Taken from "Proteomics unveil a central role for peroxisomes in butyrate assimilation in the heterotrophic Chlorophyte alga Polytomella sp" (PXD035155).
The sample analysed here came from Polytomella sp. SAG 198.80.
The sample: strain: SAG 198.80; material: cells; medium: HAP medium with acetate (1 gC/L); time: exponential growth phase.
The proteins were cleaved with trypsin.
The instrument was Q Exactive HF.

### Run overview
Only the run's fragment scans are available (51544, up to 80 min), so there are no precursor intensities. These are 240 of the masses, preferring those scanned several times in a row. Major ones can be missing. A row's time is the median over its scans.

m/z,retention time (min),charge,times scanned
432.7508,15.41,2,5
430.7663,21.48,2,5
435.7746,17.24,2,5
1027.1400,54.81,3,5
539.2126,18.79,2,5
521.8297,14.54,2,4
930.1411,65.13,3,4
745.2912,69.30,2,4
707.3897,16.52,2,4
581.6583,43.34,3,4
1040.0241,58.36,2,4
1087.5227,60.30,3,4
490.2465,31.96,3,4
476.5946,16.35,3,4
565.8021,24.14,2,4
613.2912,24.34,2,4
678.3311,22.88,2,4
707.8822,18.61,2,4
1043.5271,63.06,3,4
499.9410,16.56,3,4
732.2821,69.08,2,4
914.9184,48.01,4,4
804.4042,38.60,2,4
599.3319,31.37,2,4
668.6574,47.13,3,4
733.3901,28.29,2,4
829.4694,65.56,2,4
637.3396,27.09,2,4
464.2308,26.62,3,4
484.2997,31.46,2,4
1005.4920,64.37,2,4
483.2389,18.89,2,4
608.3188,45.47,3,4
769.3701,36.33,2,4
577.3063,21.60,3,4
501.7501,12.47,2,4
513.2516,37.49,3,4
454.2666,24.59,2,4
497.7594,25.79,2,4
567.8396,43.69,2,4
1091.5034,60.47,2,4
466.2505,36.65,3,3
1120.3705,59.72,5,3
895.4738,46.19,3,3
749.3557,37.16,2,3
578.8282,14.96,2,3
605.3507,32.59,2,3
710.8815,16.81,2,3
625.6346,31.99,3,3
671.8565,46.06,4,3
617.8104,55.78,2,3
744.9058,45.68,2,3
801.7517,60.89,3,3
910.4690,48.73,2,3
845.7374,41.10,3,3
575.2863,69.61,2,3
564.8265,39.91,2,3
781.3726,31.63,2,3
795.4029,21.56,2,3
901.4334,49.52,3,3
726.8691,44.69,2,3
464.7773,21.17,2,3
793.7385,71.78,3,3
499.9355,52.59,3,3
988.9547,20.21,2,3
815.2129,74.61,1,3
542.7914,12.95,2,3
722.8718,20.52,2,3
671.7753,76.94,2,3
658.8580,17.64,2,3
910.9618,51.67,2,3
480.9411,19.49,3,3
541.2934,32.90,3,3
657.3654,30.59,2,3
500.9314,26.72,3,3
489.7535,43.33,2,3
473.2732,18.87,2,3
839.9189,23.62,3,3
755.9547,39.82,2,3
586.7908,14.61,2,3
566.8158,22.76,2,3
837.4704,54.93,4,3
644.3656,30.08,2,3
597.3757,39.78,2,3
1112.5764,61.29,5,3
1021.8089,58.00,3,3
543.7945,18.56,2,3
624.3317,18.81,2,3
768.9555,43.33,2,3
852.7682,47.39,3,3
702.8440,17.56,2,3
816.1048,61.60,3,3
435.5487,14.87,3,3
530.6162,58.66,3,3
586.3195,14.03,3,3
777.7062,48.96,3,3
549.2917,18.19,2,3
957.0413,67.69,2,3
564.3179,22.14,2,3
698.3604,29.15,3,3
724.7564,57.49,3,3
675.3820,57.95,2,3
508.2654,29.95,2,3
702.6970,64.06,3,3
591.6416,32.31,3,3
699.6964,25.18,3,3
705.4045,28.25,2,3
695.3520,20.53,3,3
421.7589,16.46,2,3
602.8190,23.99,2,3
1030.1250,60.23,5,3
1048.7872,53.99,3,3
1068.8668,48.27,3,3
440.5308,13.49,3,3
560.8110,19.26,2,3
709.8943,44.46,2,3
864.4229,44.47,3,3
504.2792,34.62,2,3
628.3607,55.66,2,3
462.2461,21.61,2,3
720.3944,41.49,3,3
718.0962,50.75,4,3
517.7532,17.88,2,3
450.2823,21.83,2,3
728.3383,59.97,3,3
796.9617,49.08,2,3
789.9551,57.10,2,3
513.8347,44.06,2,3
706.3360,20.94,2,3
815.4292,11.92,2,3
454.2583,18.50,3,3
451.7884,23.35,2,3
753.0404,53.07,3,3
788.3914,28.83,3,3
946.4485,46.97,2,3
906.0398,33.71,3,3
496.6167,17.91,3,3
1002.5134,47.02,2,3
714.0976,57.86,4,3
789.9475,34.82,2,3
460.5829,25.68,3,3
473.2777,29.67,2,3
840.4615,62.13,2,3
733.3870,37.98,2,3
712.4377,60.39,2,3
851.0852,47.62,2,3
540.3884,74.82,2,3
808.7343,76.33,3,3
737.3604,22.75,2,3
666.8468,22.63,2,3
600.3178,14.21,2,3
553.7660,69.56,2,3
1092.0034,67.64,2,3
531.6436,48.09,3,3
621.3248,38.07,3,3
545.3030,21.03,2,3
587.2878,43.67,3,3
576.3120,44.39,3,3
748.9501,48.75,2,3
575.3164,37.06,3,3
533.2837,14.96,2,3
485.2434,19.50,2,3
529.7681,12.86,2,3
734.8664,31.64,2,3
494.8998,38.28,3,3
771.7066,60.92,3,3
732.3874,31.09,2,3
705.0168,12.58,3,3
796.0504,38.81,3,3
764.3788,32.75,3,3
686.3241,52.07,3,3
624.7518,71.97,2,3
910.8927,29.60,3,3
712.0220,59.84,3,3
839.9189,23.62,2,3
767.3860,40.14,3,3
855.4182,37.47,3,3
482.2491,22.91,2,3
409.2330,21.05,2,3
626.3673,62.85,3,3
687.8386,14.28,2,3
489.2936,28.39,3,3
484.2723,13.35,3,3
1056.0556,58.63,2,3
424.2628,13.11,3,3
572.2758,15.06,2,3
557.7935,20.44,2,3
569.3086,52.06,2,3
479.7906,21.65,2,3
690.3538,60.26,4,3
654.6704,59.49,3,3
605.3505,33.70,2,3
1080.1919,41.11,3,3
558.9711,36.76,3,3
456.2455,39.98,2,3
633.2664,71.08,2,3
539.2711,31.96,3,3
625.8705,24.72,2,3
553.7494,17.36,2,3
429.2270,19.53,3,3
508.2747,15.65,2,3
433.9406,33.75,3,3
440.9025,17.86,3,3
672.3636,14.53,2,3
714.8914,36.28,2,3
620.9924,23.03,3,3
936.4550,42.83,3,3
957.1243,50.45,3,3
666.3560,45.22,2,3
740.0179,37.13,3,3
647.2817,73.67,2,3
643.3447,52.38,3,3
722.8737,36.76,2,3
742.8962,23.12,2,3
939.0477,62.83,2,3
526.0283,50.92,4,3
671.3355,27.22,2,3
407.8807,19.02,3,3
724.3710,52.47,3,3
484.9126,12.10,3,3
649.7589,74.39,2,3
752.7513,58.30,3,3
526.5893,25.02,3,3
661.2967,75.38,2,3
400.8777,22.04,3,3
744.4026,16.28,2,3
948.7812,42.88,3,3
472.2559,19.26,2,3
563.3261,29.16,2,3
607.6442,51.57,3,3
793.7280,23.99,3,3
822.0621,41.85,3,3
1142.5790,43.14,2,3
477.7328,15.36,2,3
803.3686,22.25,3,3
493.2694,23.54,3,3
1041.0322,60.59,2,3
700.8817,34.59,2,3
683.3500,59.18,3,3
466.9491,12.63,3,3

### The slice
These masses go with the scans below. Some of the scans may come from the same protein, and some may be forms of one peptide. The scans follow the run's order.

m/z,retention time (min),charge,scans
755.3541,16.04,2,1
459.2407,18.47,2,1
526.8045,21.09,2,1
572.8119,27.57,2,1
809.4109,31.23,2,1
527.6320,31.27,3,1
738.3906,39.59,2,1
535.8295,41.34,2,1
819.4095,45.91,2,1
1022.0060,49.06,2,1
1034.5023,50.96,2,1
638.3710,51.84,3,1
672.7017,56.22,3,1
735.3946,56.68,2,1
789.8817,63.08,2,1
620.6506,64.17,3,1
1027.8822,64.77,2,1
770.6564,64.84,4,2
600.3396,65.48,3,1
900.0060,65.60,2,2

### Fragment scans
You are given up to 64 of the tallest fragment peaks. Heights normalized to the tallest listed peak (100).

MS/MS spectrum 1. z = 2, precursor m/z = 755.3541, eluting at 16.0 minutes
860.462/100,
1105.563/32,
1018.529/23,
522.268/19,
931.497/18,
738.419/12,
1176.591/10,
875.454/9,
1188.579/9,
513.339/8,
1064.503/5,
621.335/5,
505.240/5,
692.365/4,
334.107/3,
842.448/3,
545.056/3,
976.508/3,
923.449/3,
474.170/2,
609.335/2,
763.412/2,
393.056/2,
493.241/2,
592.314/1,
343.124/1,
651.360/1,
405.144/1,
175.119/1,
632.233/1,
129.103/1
Assignments: 175.12 = y1 +R, 522.27 = y4 +PYS, 621.34 = y5 +V, 763.41 = y7 +AA, 860.46 = y8 +P, 931.50 = y9 +A, 1018.53 = y10 +S, 1105.56 = y11 +S, 1176.59 = y12 +A, 334.11 = b3 +SDM, 405.14 = b4 +A, 505.24 = y4-NH3, 842.45 = y8-H2O, 474.17 = b5-H2O, 632.23 = b7-H2O
Sequence: SDMASSAPAAVPYSR (prob. 0.99)
Source protein: Uncharacterized protein (PPAR00522_LOCUS13082, A0A7S0V162, Polytomella parva)

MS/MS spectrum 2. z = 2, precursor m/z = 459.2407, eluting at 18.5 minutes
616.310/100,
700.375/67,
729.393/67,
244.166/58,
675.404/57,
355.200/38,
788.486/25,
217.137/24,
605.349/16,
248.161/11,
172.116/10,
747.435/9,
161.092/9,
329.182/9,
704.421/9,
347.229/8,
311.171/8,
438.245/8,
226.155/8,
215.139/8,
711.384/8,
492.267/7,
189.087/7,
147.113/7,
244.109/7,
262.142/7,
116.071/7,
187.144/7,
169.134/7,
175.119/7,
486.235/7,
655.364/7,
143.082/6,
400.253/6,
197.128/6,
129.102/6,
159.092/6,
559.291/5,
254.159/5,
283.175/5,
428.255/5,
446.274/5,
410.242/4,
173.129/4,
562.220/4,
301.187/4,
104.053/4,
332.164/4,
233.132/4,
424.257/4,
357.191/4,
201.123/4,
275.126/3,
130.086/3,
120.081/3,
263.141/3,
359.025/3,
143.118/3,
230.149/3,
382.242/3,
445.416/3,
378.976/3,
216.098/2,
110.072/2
Assignments: none made
Sequence: no reliable match

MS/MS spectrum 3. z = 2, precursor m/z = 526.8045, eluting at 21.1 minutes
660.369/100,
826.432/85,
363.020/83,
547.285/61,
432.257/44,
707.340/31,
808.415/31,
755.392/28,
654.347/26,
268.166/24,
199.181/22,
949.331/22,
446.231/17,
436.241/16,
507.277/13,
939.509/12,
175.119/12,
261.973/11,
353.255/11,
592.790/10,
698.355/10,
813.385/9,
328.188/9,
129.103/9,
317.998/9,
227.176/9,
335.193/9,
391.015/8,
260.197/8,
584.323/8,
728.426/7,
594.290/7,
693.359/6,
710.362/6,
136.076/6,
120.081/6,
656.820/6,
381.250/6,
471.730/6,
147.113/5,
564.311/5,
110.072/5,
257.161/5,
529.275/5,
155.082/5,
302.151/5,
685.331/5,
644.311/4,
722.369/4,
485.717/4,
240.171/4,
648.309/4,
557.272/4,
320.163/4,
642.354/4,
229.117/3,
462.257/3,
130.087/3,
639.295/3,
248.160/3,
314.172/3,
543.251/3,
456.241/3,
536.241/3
Assignments: 147.11 = y1 +K, 248.16 = y2 +T, 335.19 = y3 +S, 436.24 = y4 +T, 507.28 = y5 +A, 654.35 = y6 +F, 755.39 = y7 +T, 826.43 = y8 +A, 939.51 = y9 +L, 227.18 = b2 +LL, 129.10 = y1-H2O, 130.09 = y1-NH3, 808.42 = y8-H2O, 381.25 = b4-H2O, 199.18 = a2, 302.15 = int(ATF-H2O), 320.16 = int(ATF), 120.08 = F immonium
Sequence: LLATFATSTK (prob. 0.99)
Source protein: W2 domain-containing protein (PPAR00522_LOCUS14831, A0A7S0V4U6, Polytomella parva)

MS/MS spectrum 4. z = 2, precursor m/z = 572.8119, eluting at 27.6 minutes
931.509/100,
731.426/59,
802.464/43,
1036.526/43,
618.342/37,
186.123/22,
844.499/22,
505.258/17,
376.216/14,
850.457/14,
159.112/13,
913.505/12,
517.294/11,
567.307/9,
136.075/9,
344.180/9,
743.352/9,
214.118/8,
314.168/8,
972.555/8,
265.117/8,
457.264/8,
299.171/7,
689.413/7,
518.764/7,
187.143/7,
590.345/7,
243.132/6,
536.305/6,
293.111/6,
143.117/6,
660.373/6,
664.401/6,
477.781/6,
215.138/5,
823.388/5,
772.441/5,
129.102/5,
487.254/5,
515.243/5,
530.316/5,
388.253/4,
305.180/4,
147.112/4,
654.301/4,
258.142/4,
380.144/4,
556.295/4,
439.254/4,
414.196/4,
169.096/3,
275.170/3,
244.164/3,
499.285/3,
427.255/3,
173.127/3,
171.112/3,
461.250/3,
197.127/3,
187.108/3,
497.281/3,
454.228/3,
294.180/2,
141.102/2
Assignments: 147.11 = y1 +K, 305.18 = y3 +SA, 376.22 = y4 +A, 505.26 = y5 +E, 618.34 = y6 +L, 731.43 = y7 +I, 802.46 = y8 +A, 931.51 = y9 +E, 214.12 = b2 +NV, 414.20 = b4 +EA, 129.10 = y1-H2O, 186.12 = a2, 215.14 = int(LE-CO), 243.13 = int(LE), 314.17 = int(EAI), 427.26 = int(EAIL)
Sequence: NVEAILEASAK (prob. 0.99)
Source protein: W2 domain-containing protein (PPAR00522_LOCUS14831, A0A7S0V4U6, Polytomella parva)

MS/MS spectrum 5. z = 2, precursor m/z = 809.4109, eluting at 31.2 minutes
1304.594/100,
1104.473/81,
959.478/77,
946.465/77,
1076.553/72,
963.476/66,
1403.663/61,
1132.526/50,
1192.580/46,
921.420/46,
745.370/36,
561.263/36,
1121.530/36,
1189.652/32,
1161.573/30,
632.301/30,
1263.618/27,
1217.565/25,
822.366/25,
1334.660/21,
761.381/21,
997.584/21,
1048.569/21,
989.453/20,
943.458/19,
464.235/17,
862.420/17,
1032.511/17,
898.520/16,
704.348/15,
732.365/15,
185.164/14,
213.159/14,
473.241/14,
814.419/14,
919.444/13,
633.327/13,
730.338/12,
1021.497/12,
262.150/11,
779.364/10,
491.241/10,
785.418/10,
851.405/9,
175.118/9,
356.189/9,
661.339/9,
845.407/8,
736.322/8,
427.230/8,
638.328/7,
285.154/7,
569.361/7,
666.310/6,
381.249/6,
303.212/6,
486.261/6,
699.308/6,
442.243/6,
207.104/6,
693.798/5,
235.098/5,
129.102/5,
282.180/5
Assignments: 175.12 = y1 +R, 262.15 = y2 +S, 561.26 = y5 +PSD, 632.30 = y6 +A, 745.37 = y7 +L, 989.45 = y9 +ED, 1104.47 = y10 +D, 1217.57 = y11 +I, 1304.59 = y12 +S, 1403.66 = y13 +V, 213.16 = b2 +VL, 381.25 = b4-H2O, 185.16 = a2, 282.18 = int(LAP)
Sequence: VLVSIDEDLAPSDSR with an M+2 precursor (prob. 0.99)
Source protein: Exportin-T (PPAR00522_LOCUS17298, A0A7S0YKS4, Polytomella parva)

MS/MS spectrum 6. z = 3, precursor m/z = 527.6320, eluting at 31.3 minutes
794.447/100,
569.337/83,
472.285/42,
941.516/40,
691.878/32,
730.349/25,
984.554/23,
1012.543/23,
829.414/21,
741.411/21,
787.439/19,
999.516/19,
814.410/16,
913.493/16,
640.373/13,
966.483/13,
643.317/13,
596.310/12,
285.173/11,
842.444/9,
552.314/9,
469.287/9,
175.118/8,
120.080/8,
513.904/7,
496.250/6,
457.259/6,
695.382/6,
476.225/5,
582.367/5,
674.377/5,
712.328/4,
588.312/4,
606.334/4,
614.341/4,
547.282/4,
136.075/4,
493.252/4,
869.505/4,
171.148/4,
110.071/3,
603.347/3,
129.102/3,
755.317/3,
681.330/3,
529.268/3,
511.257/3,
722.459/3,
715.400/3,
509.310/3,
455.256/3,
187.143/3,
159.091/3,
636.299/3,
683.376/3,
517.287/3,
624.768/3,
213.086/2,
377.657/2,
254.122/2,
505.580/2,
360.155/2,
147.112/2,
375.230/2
Assignments: 175.12 = y1 +R, 375.23 = y3 +SI, 472.29 = y4 +P, 569.34 = y5 +P, 285.17 = y5^2, 640.37 = y6 +A, 787.44 = y7 +F, 999.52 = y9 +PD, 691.88 = y12^2 +NRL, 741.41 = y13^2 +V, 469.29 = b4, 582.37 = b5 +L, 794.45 = b7 +PD, 941.52 = b8 +F, 1012.54 = b9 +A, 455.26 = y4-NH3, 552.31 = y5-NH3, 695.38 = b13-NH3^2, 171.15 = a2, 984.55 = a9, 213.09 = int(PD), 360.16 = int(PDF), 120.08 = F immonium
Sequence: VVNRLPDFAPPSIR (prob. 0.99)
Source protein: W2 domain-containing protein (PPAR00522_LOCUS14831, A0A7S0V4U6, Polytomella parva)

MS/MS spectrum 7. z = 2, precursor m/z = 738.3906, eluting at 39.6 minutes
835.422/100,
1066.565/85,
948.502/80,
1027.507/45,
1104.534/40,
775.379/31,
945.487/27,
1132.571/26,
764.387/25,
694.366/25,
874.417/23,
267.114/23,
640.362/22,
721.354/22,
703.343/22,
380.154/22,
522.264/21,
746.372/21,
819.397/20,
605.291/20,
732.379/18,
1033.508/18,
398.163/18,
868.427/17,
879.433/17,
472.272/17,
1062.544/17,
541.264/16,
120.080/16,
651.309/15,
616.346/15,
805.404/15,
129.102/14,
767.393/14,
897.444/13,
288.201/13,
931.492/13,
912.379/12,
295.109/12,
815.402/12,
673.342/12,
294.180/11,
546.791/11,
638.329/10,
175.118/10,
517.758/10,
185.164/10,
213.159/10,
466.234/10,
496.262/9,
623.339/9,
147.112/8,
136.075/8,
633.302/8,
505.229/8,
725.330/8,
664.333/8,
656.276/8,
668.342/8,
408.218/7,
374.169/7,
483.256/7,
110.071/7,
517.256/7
Assignments: 147.11 = y1 +K, 294.18 = y2 +F, 408.22 = y3 +N, 522.26 = y4 +N, 651.31 = y5 +E, 764.39 = y6 +L, 835.42 = y7 +A, 948.50 = y8 +I, 129.10 = y1-H2O, 505.23 = y4-NH3, 633.30 = y5-H2O, 746.37 = y6-H2O, 931.49 = y8-NH3, 398.16 = b4-NH3, 623.34 = b6-H2O, 120.08 = F immonium
Sequence: QANTLIALENNFK (prob. 0.99)
Source protein: rRNA adenine N(6)-methyltransferase (PPAR00522_LOCUS58, A0A7S0YCY7, Polytomella parva)

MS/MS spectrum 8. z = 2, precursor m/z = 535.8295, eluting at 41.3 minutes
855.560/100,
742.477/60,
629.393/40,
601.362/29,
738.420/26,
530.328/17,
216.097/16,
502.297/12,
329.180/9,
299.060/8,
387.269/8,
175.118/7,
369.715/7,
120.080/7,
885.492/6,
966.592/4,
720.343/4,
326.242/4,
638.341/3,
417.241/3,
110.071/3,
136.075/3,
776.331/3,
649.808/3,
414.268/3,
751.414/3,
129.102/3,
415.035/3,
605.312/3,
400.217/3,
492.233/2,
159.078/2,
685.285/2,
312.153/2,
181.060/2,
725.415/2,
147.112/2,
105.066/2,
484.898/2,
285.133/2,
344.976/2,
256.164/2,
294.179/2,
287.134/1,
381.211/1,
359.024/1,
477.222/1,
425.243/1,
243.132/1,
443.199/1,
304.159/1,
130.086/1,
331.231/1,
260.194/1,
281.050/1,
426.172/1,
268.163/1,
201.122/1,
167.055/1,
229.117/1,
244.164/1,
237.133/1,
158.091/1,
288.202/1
Assignments: 175.12 = y1 +R, 304.16 = y2 +E, 417.24 = y3 +L, 530.33 = y4 +L, 629.39 = y5 +V, 742.48 = y6 +L, 855.56 = y7 +L, 216.10 = b2 +SQ, 329.18 = b3 +L, 158.09 = y1-NH3, 287.13 = y2-NH3, 400.22 = y3-NH3, 966.59 = y8-NH3, 312.15 = b3-NH3, 243.13 = int(LE), 326.24 = int(LLV)
Sequence: SQLLVLLER (prob. 0.99)
Source protein: CBS domain-containing protein (PPAR00522_LOCUS2485, A0A7S0ULL4, Polytomella parva)

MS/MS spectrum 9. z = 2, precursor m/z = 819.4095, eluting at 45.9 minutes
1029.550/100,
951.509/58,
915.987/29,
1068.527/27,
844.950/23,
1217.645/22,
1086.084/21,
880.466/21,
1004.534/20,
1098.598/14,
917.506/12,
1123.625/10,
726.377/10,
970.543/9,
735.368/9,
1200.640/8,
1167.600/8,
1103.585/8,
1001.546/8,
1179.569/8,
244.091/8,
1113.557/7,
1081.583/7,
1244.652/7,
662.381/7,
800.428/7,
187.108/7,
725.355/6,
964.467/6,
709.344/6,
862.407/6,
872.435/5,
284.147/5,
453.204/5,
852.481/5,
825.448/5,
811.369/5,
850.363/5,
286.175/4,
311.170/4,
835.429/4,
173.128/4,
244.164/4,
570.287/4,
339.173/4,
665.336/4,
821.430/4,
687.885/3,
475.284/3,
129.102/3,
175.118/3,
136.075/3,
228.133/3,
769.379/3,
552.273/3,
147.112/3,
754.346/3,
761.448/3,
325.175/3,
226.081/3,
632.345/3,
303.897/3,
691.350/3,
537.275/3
Assignments: 147.11 = y1 +K, 726.38 = y6, 825.45 = y7 +V, 1068.53 = y9 +NE, 1167.60 = y10 +V, 244.09 = b2 +EN, 570.29 = b5 +INV, 129.10 = y1-H2O, 662.38 = y6-CH4SO, 761.45 = y7-CH4SO, 1004.53 = y9-CH4SO, 1217.65 = y11-CH4SO, 226.08 = b2-H2O, 453.20 = b4-H2O, 552.27 = b5-H2O
Sequence: ENINVNEVFM[+15.9949]TIAK (prob. 0.90)
Source protein: Uncharacterized protein (PPAR00522_LOCUS13082, A0A7S0V162, Polytomella parva)

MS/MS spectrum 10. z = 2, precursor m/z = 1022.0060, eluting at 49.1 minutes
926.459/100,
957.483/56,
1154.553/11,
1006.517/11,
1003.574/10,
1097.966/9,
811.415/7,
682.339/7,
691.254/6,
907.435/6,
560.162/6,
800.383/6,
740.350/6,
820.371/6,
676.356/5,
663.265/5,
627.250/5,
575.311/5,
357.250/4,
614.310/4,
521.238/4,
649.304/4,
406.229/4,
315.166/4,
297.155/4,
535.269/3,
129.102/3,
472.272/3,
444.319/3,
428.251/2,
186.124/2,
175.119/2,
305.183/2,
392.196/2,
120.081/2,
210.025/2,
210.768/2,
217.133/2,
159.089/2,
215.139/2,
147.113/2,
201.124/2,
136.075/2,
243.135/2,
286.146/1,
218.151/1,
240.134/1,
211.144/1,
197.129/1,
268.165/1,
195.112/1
Assignments: 147.11 = y1 +K, 218.15 = y2 +A, 305.18 = y3 +S, 406.23 = y4 +T, 535.27 = y5 +E, 682.34 = y6 +F, 926.46 = y8 +PF, 186.12 = b2 +GK, 315.17 = b3 +E, 428.25 = b4 +L, 614.31 = b6 +AD, 129.10 = y1-H2O, 201.12 = y2-NH3, 297.16 = b3-H2O, 211.14 = int(IP), 215.14 = int(EL-CO), 243.14 = int(EL), 392.20 = int(PFF), 521.24 = int(PFFE), 120.08 = F immonium
Sequence: GKELADEFNIPFFETSAK (prob. 0.99)
Source protein: Uncharacterized protein (PPAR00522_LOCUS13082, A0A7S0V162, Polytomella parva)

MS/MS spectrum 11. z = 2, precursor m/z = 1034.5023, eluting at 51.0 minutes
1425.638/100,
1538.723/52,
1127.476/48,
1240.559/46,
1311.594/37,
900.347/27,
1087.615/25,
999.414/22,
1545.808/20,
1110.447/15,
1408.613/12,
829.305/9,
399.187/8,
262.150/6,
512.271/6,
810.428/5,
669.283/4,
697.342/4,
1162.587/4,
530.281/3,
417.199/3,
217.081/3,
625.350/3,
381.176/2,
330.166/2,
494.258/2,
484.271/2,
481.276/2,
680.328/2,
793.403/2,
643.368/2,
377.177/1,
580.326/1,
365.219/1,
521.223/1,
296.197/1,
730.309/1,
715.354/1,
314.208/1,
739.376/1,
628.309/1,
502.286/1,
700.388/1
Assignments: 262.15 = y2 +SR, 377.18 = y3 +D, 669.28 = y5 +YE, 829.31 = y6 +C[+57.0215], 900.35 = y7 +A, 999.41 = y8 +V, 1127.48 = y9 +Q, 1240.56 = y10 +I, 1311.59 = y11 +A, 1425.64 = y12 +N, 1538.72 = y13 +I, 217.08 = b2 +SE, 330.17 = b3 +L, 417.20 = b4 +S, 530.28 = b5 +L, 643.37 = b6 +I, 1110.45 = y9-NH3, 1408.61 = y12-NH3, 399.19 = b4-H2O, 512.27 = b5-H2O, 625.35 = b6-H2O, 810.43 = b8-H2O, 502.29 = a5, 296.20 = int(LSL-H2O), 314.21 = int(LSL)
Sequence: SELSLINAIQVAC[+57.0215]YEDSR (prob. 0.99)
Source protein: W2 domain-containing protein (PPAR00522_LOCUS14831, A0A7S0V4U6, Polytomella parva)

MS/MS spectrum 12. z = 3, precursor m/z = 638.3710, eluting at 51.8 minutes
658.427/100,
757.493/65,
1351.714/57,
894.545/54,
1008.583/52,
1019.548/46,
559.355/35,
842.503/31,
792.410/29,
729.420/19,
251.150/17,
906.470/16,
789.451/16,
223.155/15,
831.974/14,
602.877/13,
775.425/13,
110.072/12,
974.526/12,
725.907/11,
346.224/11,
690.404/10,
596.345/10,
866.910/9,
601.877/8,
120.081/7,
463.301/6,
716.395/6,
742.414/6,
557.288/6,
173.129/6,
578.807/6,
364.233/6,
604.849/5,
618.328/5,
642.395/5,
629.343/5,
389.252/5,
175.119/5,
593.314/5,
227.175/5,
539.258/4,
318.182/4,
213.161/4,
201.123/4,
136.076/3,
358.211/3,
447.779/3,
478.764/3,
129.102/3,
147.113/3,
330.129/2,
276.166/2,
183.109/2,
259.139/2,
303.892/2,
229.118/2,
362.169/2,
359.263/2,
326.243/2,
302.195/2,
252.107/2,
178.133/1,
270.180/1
Assignments: 175.12 = y1 +R, 276.17 = y2 +T, 389.25 = y3 +I, 559.36 = y5 +GI, 658.43 = y6 +V, 757.49 = y7 +V, 894.55 = y8 +H, 447.78 = y8^2, 1008.58 = y9 +N, 1351.71 = y12 +DDL, 725.91 = y13^2 +V, 775.43 = y14^2 +V, 831.97 = y15^2 +L, 251.15 = b2 +HL, 364.23 = b3 +L, 463.30 = b4 +V, 792.41 = b7 +VDD, 1019.55 = b9 +LN, 578.81 = b10^2 +H, 259.14 = y2-NH3, 346.22 = b3-H2O, 223.16 = a2, 201.12 = int(DL-CO), 213.16 = int(LV), 227.18 = int(LL), 229.12 = int(DL), 252.11 = int(NH), 270.18 = int(VGI), 326.24 = int(LLV), 330.13 = int(VDD), 110.07 = H immonium
Sequence: HLLVVDDLNHVVGIITR (prob. 0.99)
Source protein: CBS domain-containing protein (PPAR00522_LOCUS2485, A0A7S0ULL4, Polytomella parva)

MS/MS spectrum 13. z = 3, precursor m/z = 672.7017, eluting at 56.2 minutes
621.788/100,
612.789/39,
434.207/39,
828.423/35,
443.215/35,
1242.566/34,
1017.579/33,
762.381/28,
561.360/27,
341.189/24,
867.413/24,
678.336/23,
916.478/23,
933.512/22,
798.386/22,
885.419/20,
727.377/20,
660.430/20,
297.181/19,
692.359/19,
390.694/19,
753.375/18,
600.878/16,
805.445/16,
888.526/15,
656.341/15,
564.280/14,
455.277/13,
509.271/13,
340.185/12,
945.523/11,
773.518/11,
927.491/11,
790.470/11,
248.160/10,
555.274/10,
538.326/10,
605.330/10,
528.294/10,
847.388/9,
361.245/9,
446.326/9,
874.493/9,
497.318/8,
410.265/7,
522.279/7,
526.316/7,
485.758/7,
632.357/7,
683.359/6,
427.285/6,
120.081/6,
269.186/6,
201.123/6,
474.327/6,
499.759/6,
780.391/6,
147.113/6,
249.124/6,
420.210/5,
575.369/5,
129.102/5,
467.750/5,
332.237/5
Assignments: 147.11 = y1 +K, 248.16 = y2 +T, 361.25 = y3 +L, 474.33 = y4 +I, 561.36 = y5 +S, 660.43 = y6 +V, 773.52 = y7 +L, 888.53 = y8 +D, 1017.58 = y9 +E, 683.36 = b5, 798.39 = b6 +D, 885.42 = b7 +S, 443.22 = b7^2, 499.76 = b8^2 +L, 564.28 = b9^2 +E, 1242.57 = b10 +D, 621.79 = b10^2, 678.34 = b11^2 +L, 129.10 = y1-H2O, 528.29 = b4-H2O, 780.39 = b6-H2O, 390.69 = b6-H2O^2, 867.41 = b7-H2O, 434.21 = b7-H2O^2, 555.27 = b9-H2O^2, 612.79 = b10-H2O^2, 762.38 = b13-H2O^2, 249.12 = a2, 201.12 = int(SL), 522.28 = int(LRHD), 120.08 = F immonium
Sequence: EFLRHDSLEDLVSILTK with an M+1 precursor (prob. 0.99)
Source protein: W2 domain-containing protein (PPAR00522_LOCUS14831, A0A7S0V4U6, Polytomella parva)

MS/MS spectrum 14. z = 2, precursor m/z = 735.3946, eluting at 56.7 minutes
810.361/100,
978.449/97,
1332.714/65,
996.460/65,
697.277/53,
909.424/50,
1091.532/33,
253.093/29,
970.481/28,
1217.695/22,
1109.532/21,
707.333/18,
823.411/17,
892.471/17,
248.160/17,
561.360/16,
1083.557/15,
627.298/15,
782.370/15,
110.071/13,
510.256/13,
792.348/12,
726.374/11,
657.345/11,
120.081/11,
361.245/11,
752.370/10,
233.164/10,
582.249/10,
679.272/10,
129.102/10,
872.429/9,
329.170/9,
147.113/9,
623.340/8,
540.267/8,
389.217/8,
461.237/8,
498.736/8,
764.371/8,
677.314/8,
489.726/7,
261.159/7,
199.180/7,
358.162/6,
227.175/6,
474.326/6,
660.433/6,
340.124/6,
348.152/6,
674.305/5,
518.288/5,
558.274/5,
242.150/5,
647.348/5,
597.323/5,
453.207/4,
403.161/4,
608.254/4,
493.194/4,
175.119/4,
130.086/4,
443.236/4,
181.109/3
Assignments: 147.11 = y1 +K, 248.16 = y2 +T, 361.25 = y3 +L, 474.33 = y4 +I, 561.36 = y5 +S, 660.43 = y6 +V, 1217.70 = y11, 1332.71 = y12 +D, 253.09 = b2 +HD, 340.12 = b3 +S, 453.21 = b4 +L, 582.25 = b5 +E, 697.28 = b6 +D, 810.36 = b7 +L, 909.42 = b8 +V, 996.46 = b9 +S, 498.74 = b9^2, 1109.53 = b10 +I, 129.10 = y1-H2O, 130.09 = y1-NH3, 679.27 = b6-H2O, 792.35 = b7-H2O, 978.45 = b9-H2O, 489.73 = b9-H2O^2, 1091.53 = b10-H2O, 782.37 = a7, 199.18 = int(IL-CO), 227.18 = int(IL), 358.16 = int(LED), 110.07 = H immonium
Sequence: HDSLEDLVSILTK (prob. 0.99)
Source protein: W2 domain-containing protein (PPAR00522_LOCUS14831, A0A7S0V4U6, Polytomella parva)

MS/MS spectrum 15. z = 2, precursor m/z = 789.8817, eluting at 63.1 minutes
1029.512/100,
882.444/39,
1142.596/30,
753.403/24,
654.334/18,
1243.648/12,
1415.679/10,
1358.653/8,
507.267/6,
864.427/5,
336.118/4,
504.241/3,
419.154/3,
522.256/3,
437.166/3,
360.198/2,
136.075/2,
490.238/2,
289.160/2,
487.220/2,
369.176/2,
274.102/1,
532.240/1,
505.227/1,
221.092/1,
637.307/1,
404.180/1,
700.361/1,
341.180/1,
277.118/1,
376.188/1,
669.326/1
Assignments: 289.16 = y3 +GGR, 360.20 = y4 +A, 507.27 = y5 +F, 654.33 = y6 +F, 753.40 = y7 +V, 882.44 = y8 +E, 1029.51 = y9 +F, 1142.60 = y10 +L, 1243.65 = y11 +T, 1415.68 = y13 +GD, 221.09 = b2 +YG, 336.12 = b3 +D, 437.17 = b4 +T, 490.24 = y5-NH3, 637.31 = y6-NH3, 864.43 = y8-H2O, 419.15 = b4-H2O, 532.24 = b5-H2O, 274.10 = int(GDT), 277.12 = int(FE), 376.19 = int(FEV), 136.08 = Y immonium
Sequence: YGDTLFEVFFAGGR (prob. 0.99)
Source protein: W2 domain-containing protein (PPAR00522_LOCUS14831, A0A7S0V4U6, Polytomella parva)

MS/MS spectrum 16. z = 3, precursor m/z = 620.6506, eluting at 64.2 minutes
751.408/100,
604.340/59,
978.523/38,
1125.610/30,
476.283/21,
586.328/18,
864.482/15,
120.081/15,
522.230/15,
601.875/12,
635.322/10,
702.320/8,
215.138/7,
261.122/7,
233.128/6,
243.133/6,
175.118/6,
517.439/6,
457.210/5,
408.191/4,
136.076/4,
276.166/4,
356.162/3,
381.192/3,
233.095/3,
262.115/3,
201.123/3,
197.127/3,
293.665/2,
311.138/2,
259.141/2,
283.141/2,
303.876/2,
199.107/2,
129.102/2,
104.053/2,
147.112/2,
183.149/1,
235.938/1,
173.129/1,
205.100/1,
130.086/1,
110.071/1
Assignments: 175.12 = y1 +R, 276.17 = y2 +T, 476.28 = y4 +SL, 604.34 = y5 +Q, 751.41 = y6 +F, 864.48 = y7 +L, 978.52 = y8 +N, 1125.61 = y9 +F, 243.13 = b2 +EL, 259.14 = y2-NH3, 586.33 = y5-H2O, 293.67 = y5-H2O^2, 356.16 = b3-H2O, 457.21 = b4-H2O, 215.14 = a2, 173.13 = int(SL-CO), 199.11 = int(TP), 201.12 = int(SL), 205.10 = int(MT-CO), 233.10 = int(MT), 233.13 = int(PY-CO), 261.12 = int(PY), 283.14 = int(YF-CO), 311.14 = int(YF), 408.19 = int(PYF), 522.23 = int(PYFN), 104.05 = M immonium, 120.08 = F immonium, 136.08 = Y immonium
Sequence: ELMTPYFNLFQSLTR (prob. 0.99)
Source protein: W2 domain-containing protein (PPAR00522_LOCUS14831, A0A7S0V4U6, Polytomella parva)

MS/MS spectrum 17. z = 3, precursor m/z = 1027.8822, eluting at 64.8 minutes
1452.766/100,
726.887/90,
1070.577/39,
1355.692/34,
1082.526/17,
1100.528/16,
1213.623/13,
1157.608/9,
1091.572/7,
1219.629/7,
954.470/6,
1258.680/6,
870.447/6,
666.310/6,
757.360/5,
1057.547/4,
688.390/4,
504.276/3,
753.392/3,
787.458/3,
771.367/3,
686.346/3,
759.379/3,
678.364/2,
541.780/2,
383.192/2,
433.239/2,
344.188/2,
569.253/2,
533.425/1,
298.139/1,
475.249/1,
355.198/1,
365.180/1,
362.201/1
Assignments: 362.20 = y3 +QSK, 433.24 = y4 +A, 504.28 = y5 +A, 688.39 = y7 +LA, 787.46 = y8 +V, 1070.58 = y11 +PAD, 1157.61 = y12 +S, 1258.68 = y13 +T, 1355.69 = y14 +P, 678.36 = y14^2, 1452.77 = y15 +P, 726.89 = y15^2, 686.35 = b6, 757.36 = b7 +A, 870.45 = b8 +L, 1100.53 = b10 +TE, 1213.62 = b11 +L, 344.19 = y3-H2O, 298.14 = b3-H2O, 954.47 = b9-NH3, 1082.53 = b10-H2O, 383.19 = int(PPTS), 569.25 = int(PTSPAD)
Sequence: VSELQEALTELIVSDPPTSPADVLAAAQSK with an M+2 precursor (prob. 0.99)
Source protein: W2 domain-containing protein (PPAR00522_LOCUS14831, A0A7S0V4U6, Polytomella parva)

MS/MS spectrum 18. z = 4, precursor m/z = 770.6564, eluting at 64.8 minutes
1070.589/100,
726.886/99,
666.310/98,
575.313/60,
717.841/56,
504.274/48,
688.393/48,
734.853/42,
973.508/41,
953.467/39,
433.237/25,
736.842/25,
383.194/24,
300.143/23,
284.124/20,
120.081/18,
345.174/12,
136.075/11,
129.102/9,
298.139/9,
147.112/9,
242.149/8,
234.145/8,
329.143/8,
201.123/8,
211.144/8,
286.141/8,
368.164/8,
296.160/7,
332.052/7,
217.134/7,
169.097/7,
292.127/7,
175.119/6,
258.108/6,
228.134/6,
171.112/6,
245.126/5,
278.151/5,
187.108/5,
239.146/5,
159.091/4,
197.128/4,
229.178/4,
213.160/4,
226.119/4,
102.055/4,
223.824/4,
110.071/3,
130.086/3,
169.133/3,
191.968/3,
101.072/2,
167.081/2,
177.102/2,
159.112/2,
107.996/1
Assignments: 147.11 = y1 +K, 234.15 = y2 +S, 433.24 = y4 +AQ, 504.27 = y5 +A, 575.31 = y6 +A, 688.39 = y7 +L, 1070.59 = y11, 726.89 = y15^2, 187.11 = b2 +VS, 129.10 = y1-H2O, 130.09 = y1-NH3, 345.17 = y3-NH3, 169.10 = b2-H2O, 298.14 = b3-H2O, 159.11 = a2, 213.16 = int(IV), 242.15 = int(LQ), 258.11 = int(QE), 278.15 = int(PPT-H2O), 284.12 = int(PAD), 286.14 = int(PTS), 296.16 = int(PPT), 329.14 = int(QEA), 383.19 = int(PPTS), 101.07 = Q immonium, 102.06 = E immonium
Sequence: VSELQEALTELIVSDPPTSPADVLAAAQSK (prob. 0.90)
Source protein: W2 domain-containing protein (PPAR00522_LOCUS14831, A0A7S0V4U6, Polytomella parva)

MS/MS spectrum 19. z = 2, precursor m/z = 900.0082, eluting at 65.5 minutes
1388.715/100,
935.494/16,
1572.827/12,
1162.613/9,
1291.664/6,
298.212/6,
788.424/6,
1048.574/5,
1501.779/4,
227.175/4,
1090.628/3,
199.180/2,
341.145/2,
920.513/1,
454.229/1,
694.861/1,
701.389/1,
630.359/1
Assignments: 630.36 = y5, 701.39 = y6 +A, 788.42 = y7 +S, 935.49 = y8 +F, 1048.57 = y9 +I, 1162.61 = y10 +N, 1291.66 = y11 +E, 1388.72 = y12 +P, 694.86 = y12^2, 1501.78 = y13 +L, 1572.83 = y14 +A, 227.18 = b2 +II, 298.21 = b3 +A, 199.18 = a2, 341.15 = int(PEN), 454.23 = int(LPEN)
Sequence: IIALPENIFSALLNDR (prob. 0.99)
Source protein: W2 domain-containing protein (PPAR00522_LOCUS14831, A0A7S0V4U6, Polytomella parva)

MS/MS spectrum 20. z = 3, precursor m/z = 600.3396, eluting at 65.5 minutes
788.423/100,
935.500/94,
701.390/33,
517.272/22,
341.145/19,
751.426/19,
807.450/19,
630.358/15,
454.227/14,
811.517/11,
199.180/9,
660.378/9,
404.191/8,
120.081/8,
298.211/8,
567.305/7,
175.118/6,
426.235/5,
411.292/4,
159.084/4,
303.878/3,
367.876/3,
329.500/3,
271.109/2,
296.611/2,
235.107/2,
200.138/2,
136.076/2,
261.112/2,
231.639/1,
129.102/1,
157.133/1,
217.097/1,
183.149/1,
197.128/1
The same neutral mass as scan 19, at another charge and at about the same time. Shared peaks include scan 19's b3, y5, y6, y7 and y8.
Assignments: 175.12 = y1 +R, 404.19 = y3 +ND, 517.27 = y4 +L, 630.36 = y5 +L, 701.39 = y6 +A, 788.42 = y7 +S, 935.50 = y8 +F, 298.21 = b3 +IIA, 411.29 = b4 +L, 751.43 = b7 +PEN, 199.18 = a2, 217.10 = int(FS-H2O), 235.11 = int(FS), 341.15 = int(PEN), 454.23 = int(LPEN), 120.08 = F immonium
Sequence: IIALPENIFSALLNDR (prob. 0.99)
Source protein: W2 domain-containing protein (PPAR00522_LOCUS14831, A0A7S0V4U6, Polytomella parva)

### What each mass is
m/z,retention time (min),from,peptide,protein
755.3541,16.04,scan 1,SDMASSAPAAVPYSR,Uncharacterized protein (A0A7S0V162)
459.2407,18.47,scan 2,no label,-
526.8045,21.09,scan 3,LLATFATSTK,W2 domain-containing protein (A0A7S0V4U6)
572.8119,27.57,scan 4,NVEAILEASAK,W2 domain-containing protein (A0A7S0V4U6)
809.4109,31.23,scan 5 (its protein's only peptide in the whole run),VLVSIDEDLAPSDSR with an M+2 precursor,Exportin-T (A0A7S0YKS4) (rests on one peptide)
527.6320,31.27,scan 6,VVNRLPDFAPPSIR,W2 domain-containing protein (A0A7S0V4U6)
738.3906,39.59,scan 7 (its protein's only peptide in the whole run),QANTLIALENNFK,rRNA adenine N(6)-methyltransferase (A0A7S0YCY7) (rests on one peptide)
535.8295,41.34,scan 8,SQLLVLLER,CBS domain-containing protein (A0A7S0ULL4)
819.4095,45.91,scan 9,ENINVNEVFM[+15.9949]TIAK,Uncharacterized protein (A0A7S0V162)
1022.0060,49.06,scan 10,GKELADEFNIPFFETSAK,Uncharacterized protein (A0A7S0V162)
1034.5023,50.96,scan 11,SELSLINAIQVAC[+57.0215]YEDSR,W2 domain-containing protein (A0A7S0V4U6)
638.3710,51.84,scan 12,HLLVVDDLNHVVGIITR,CBS domain-containing protein (A0A7S0ULL4)
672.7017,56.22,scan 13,EFLRHDSLEDLVSILTK with an M+1 precursor,W2 domain-containing protein (A0A7S0V4U6)
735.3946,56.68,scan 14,HDSLEDLVSILTK,W2 domain-containing protein (A0A7S0V4U6)
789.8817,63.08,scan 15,YGDTLFEVFFAGGR,W2 domain-containing protein (A0A7S0V4U6)
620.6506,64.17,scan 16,ELMTPYFNLFQSLTR,W2 domain-containing protein (A0A7S0V4U6)
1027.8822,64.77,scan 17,VSELQEALTELIVSDPPTSPADVLAAAQSK with an M+2 precursor,W2 domain-containing protein (A0A7S0V4U6)
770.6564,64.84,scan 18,VSELQEALTELIVSDPPTSPADVLAAAQSK,W2 domain-containing protein (A0A7S0V4U6)
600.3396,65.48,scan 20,IIALPENIFSALLNDR,W2 domain-containing protein (A0A7S0V4U6)
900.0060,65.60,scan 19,IIALPENIFSALLNDR,W2 domain-containing protein (A0A7S0V4U6)

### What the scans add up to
- Scans 1, 9 and 10: 3 peptides of Uncharacterized protein (PPAR00522_LOCUS13082, A0A7S0V162, Polytomella parva). These scans cover residues 126-172 of its 216 residues.
- Scans 3, 4, 6, 11, 13, 14, 15, 16, 17, 18, 19 and 20: 10 peptides of W2 domain-containing protein (PPAR00522_LOCUS14831, A0A7S0V4U6, Polytomella parva). These scans cover residues 50-60, 72-85, 140-154, 197-212, 229-245, 248-261, 291-320 and 367-394 of its 455 residues.
- Scans 8 and 12: 2 peptides of CBS domain-containing protein (PPAR00522_LOCUS2485, A0A7S0ULL4, Polytomella parva). These scans cover residues 275-283 and 384-400 of its 487 residues.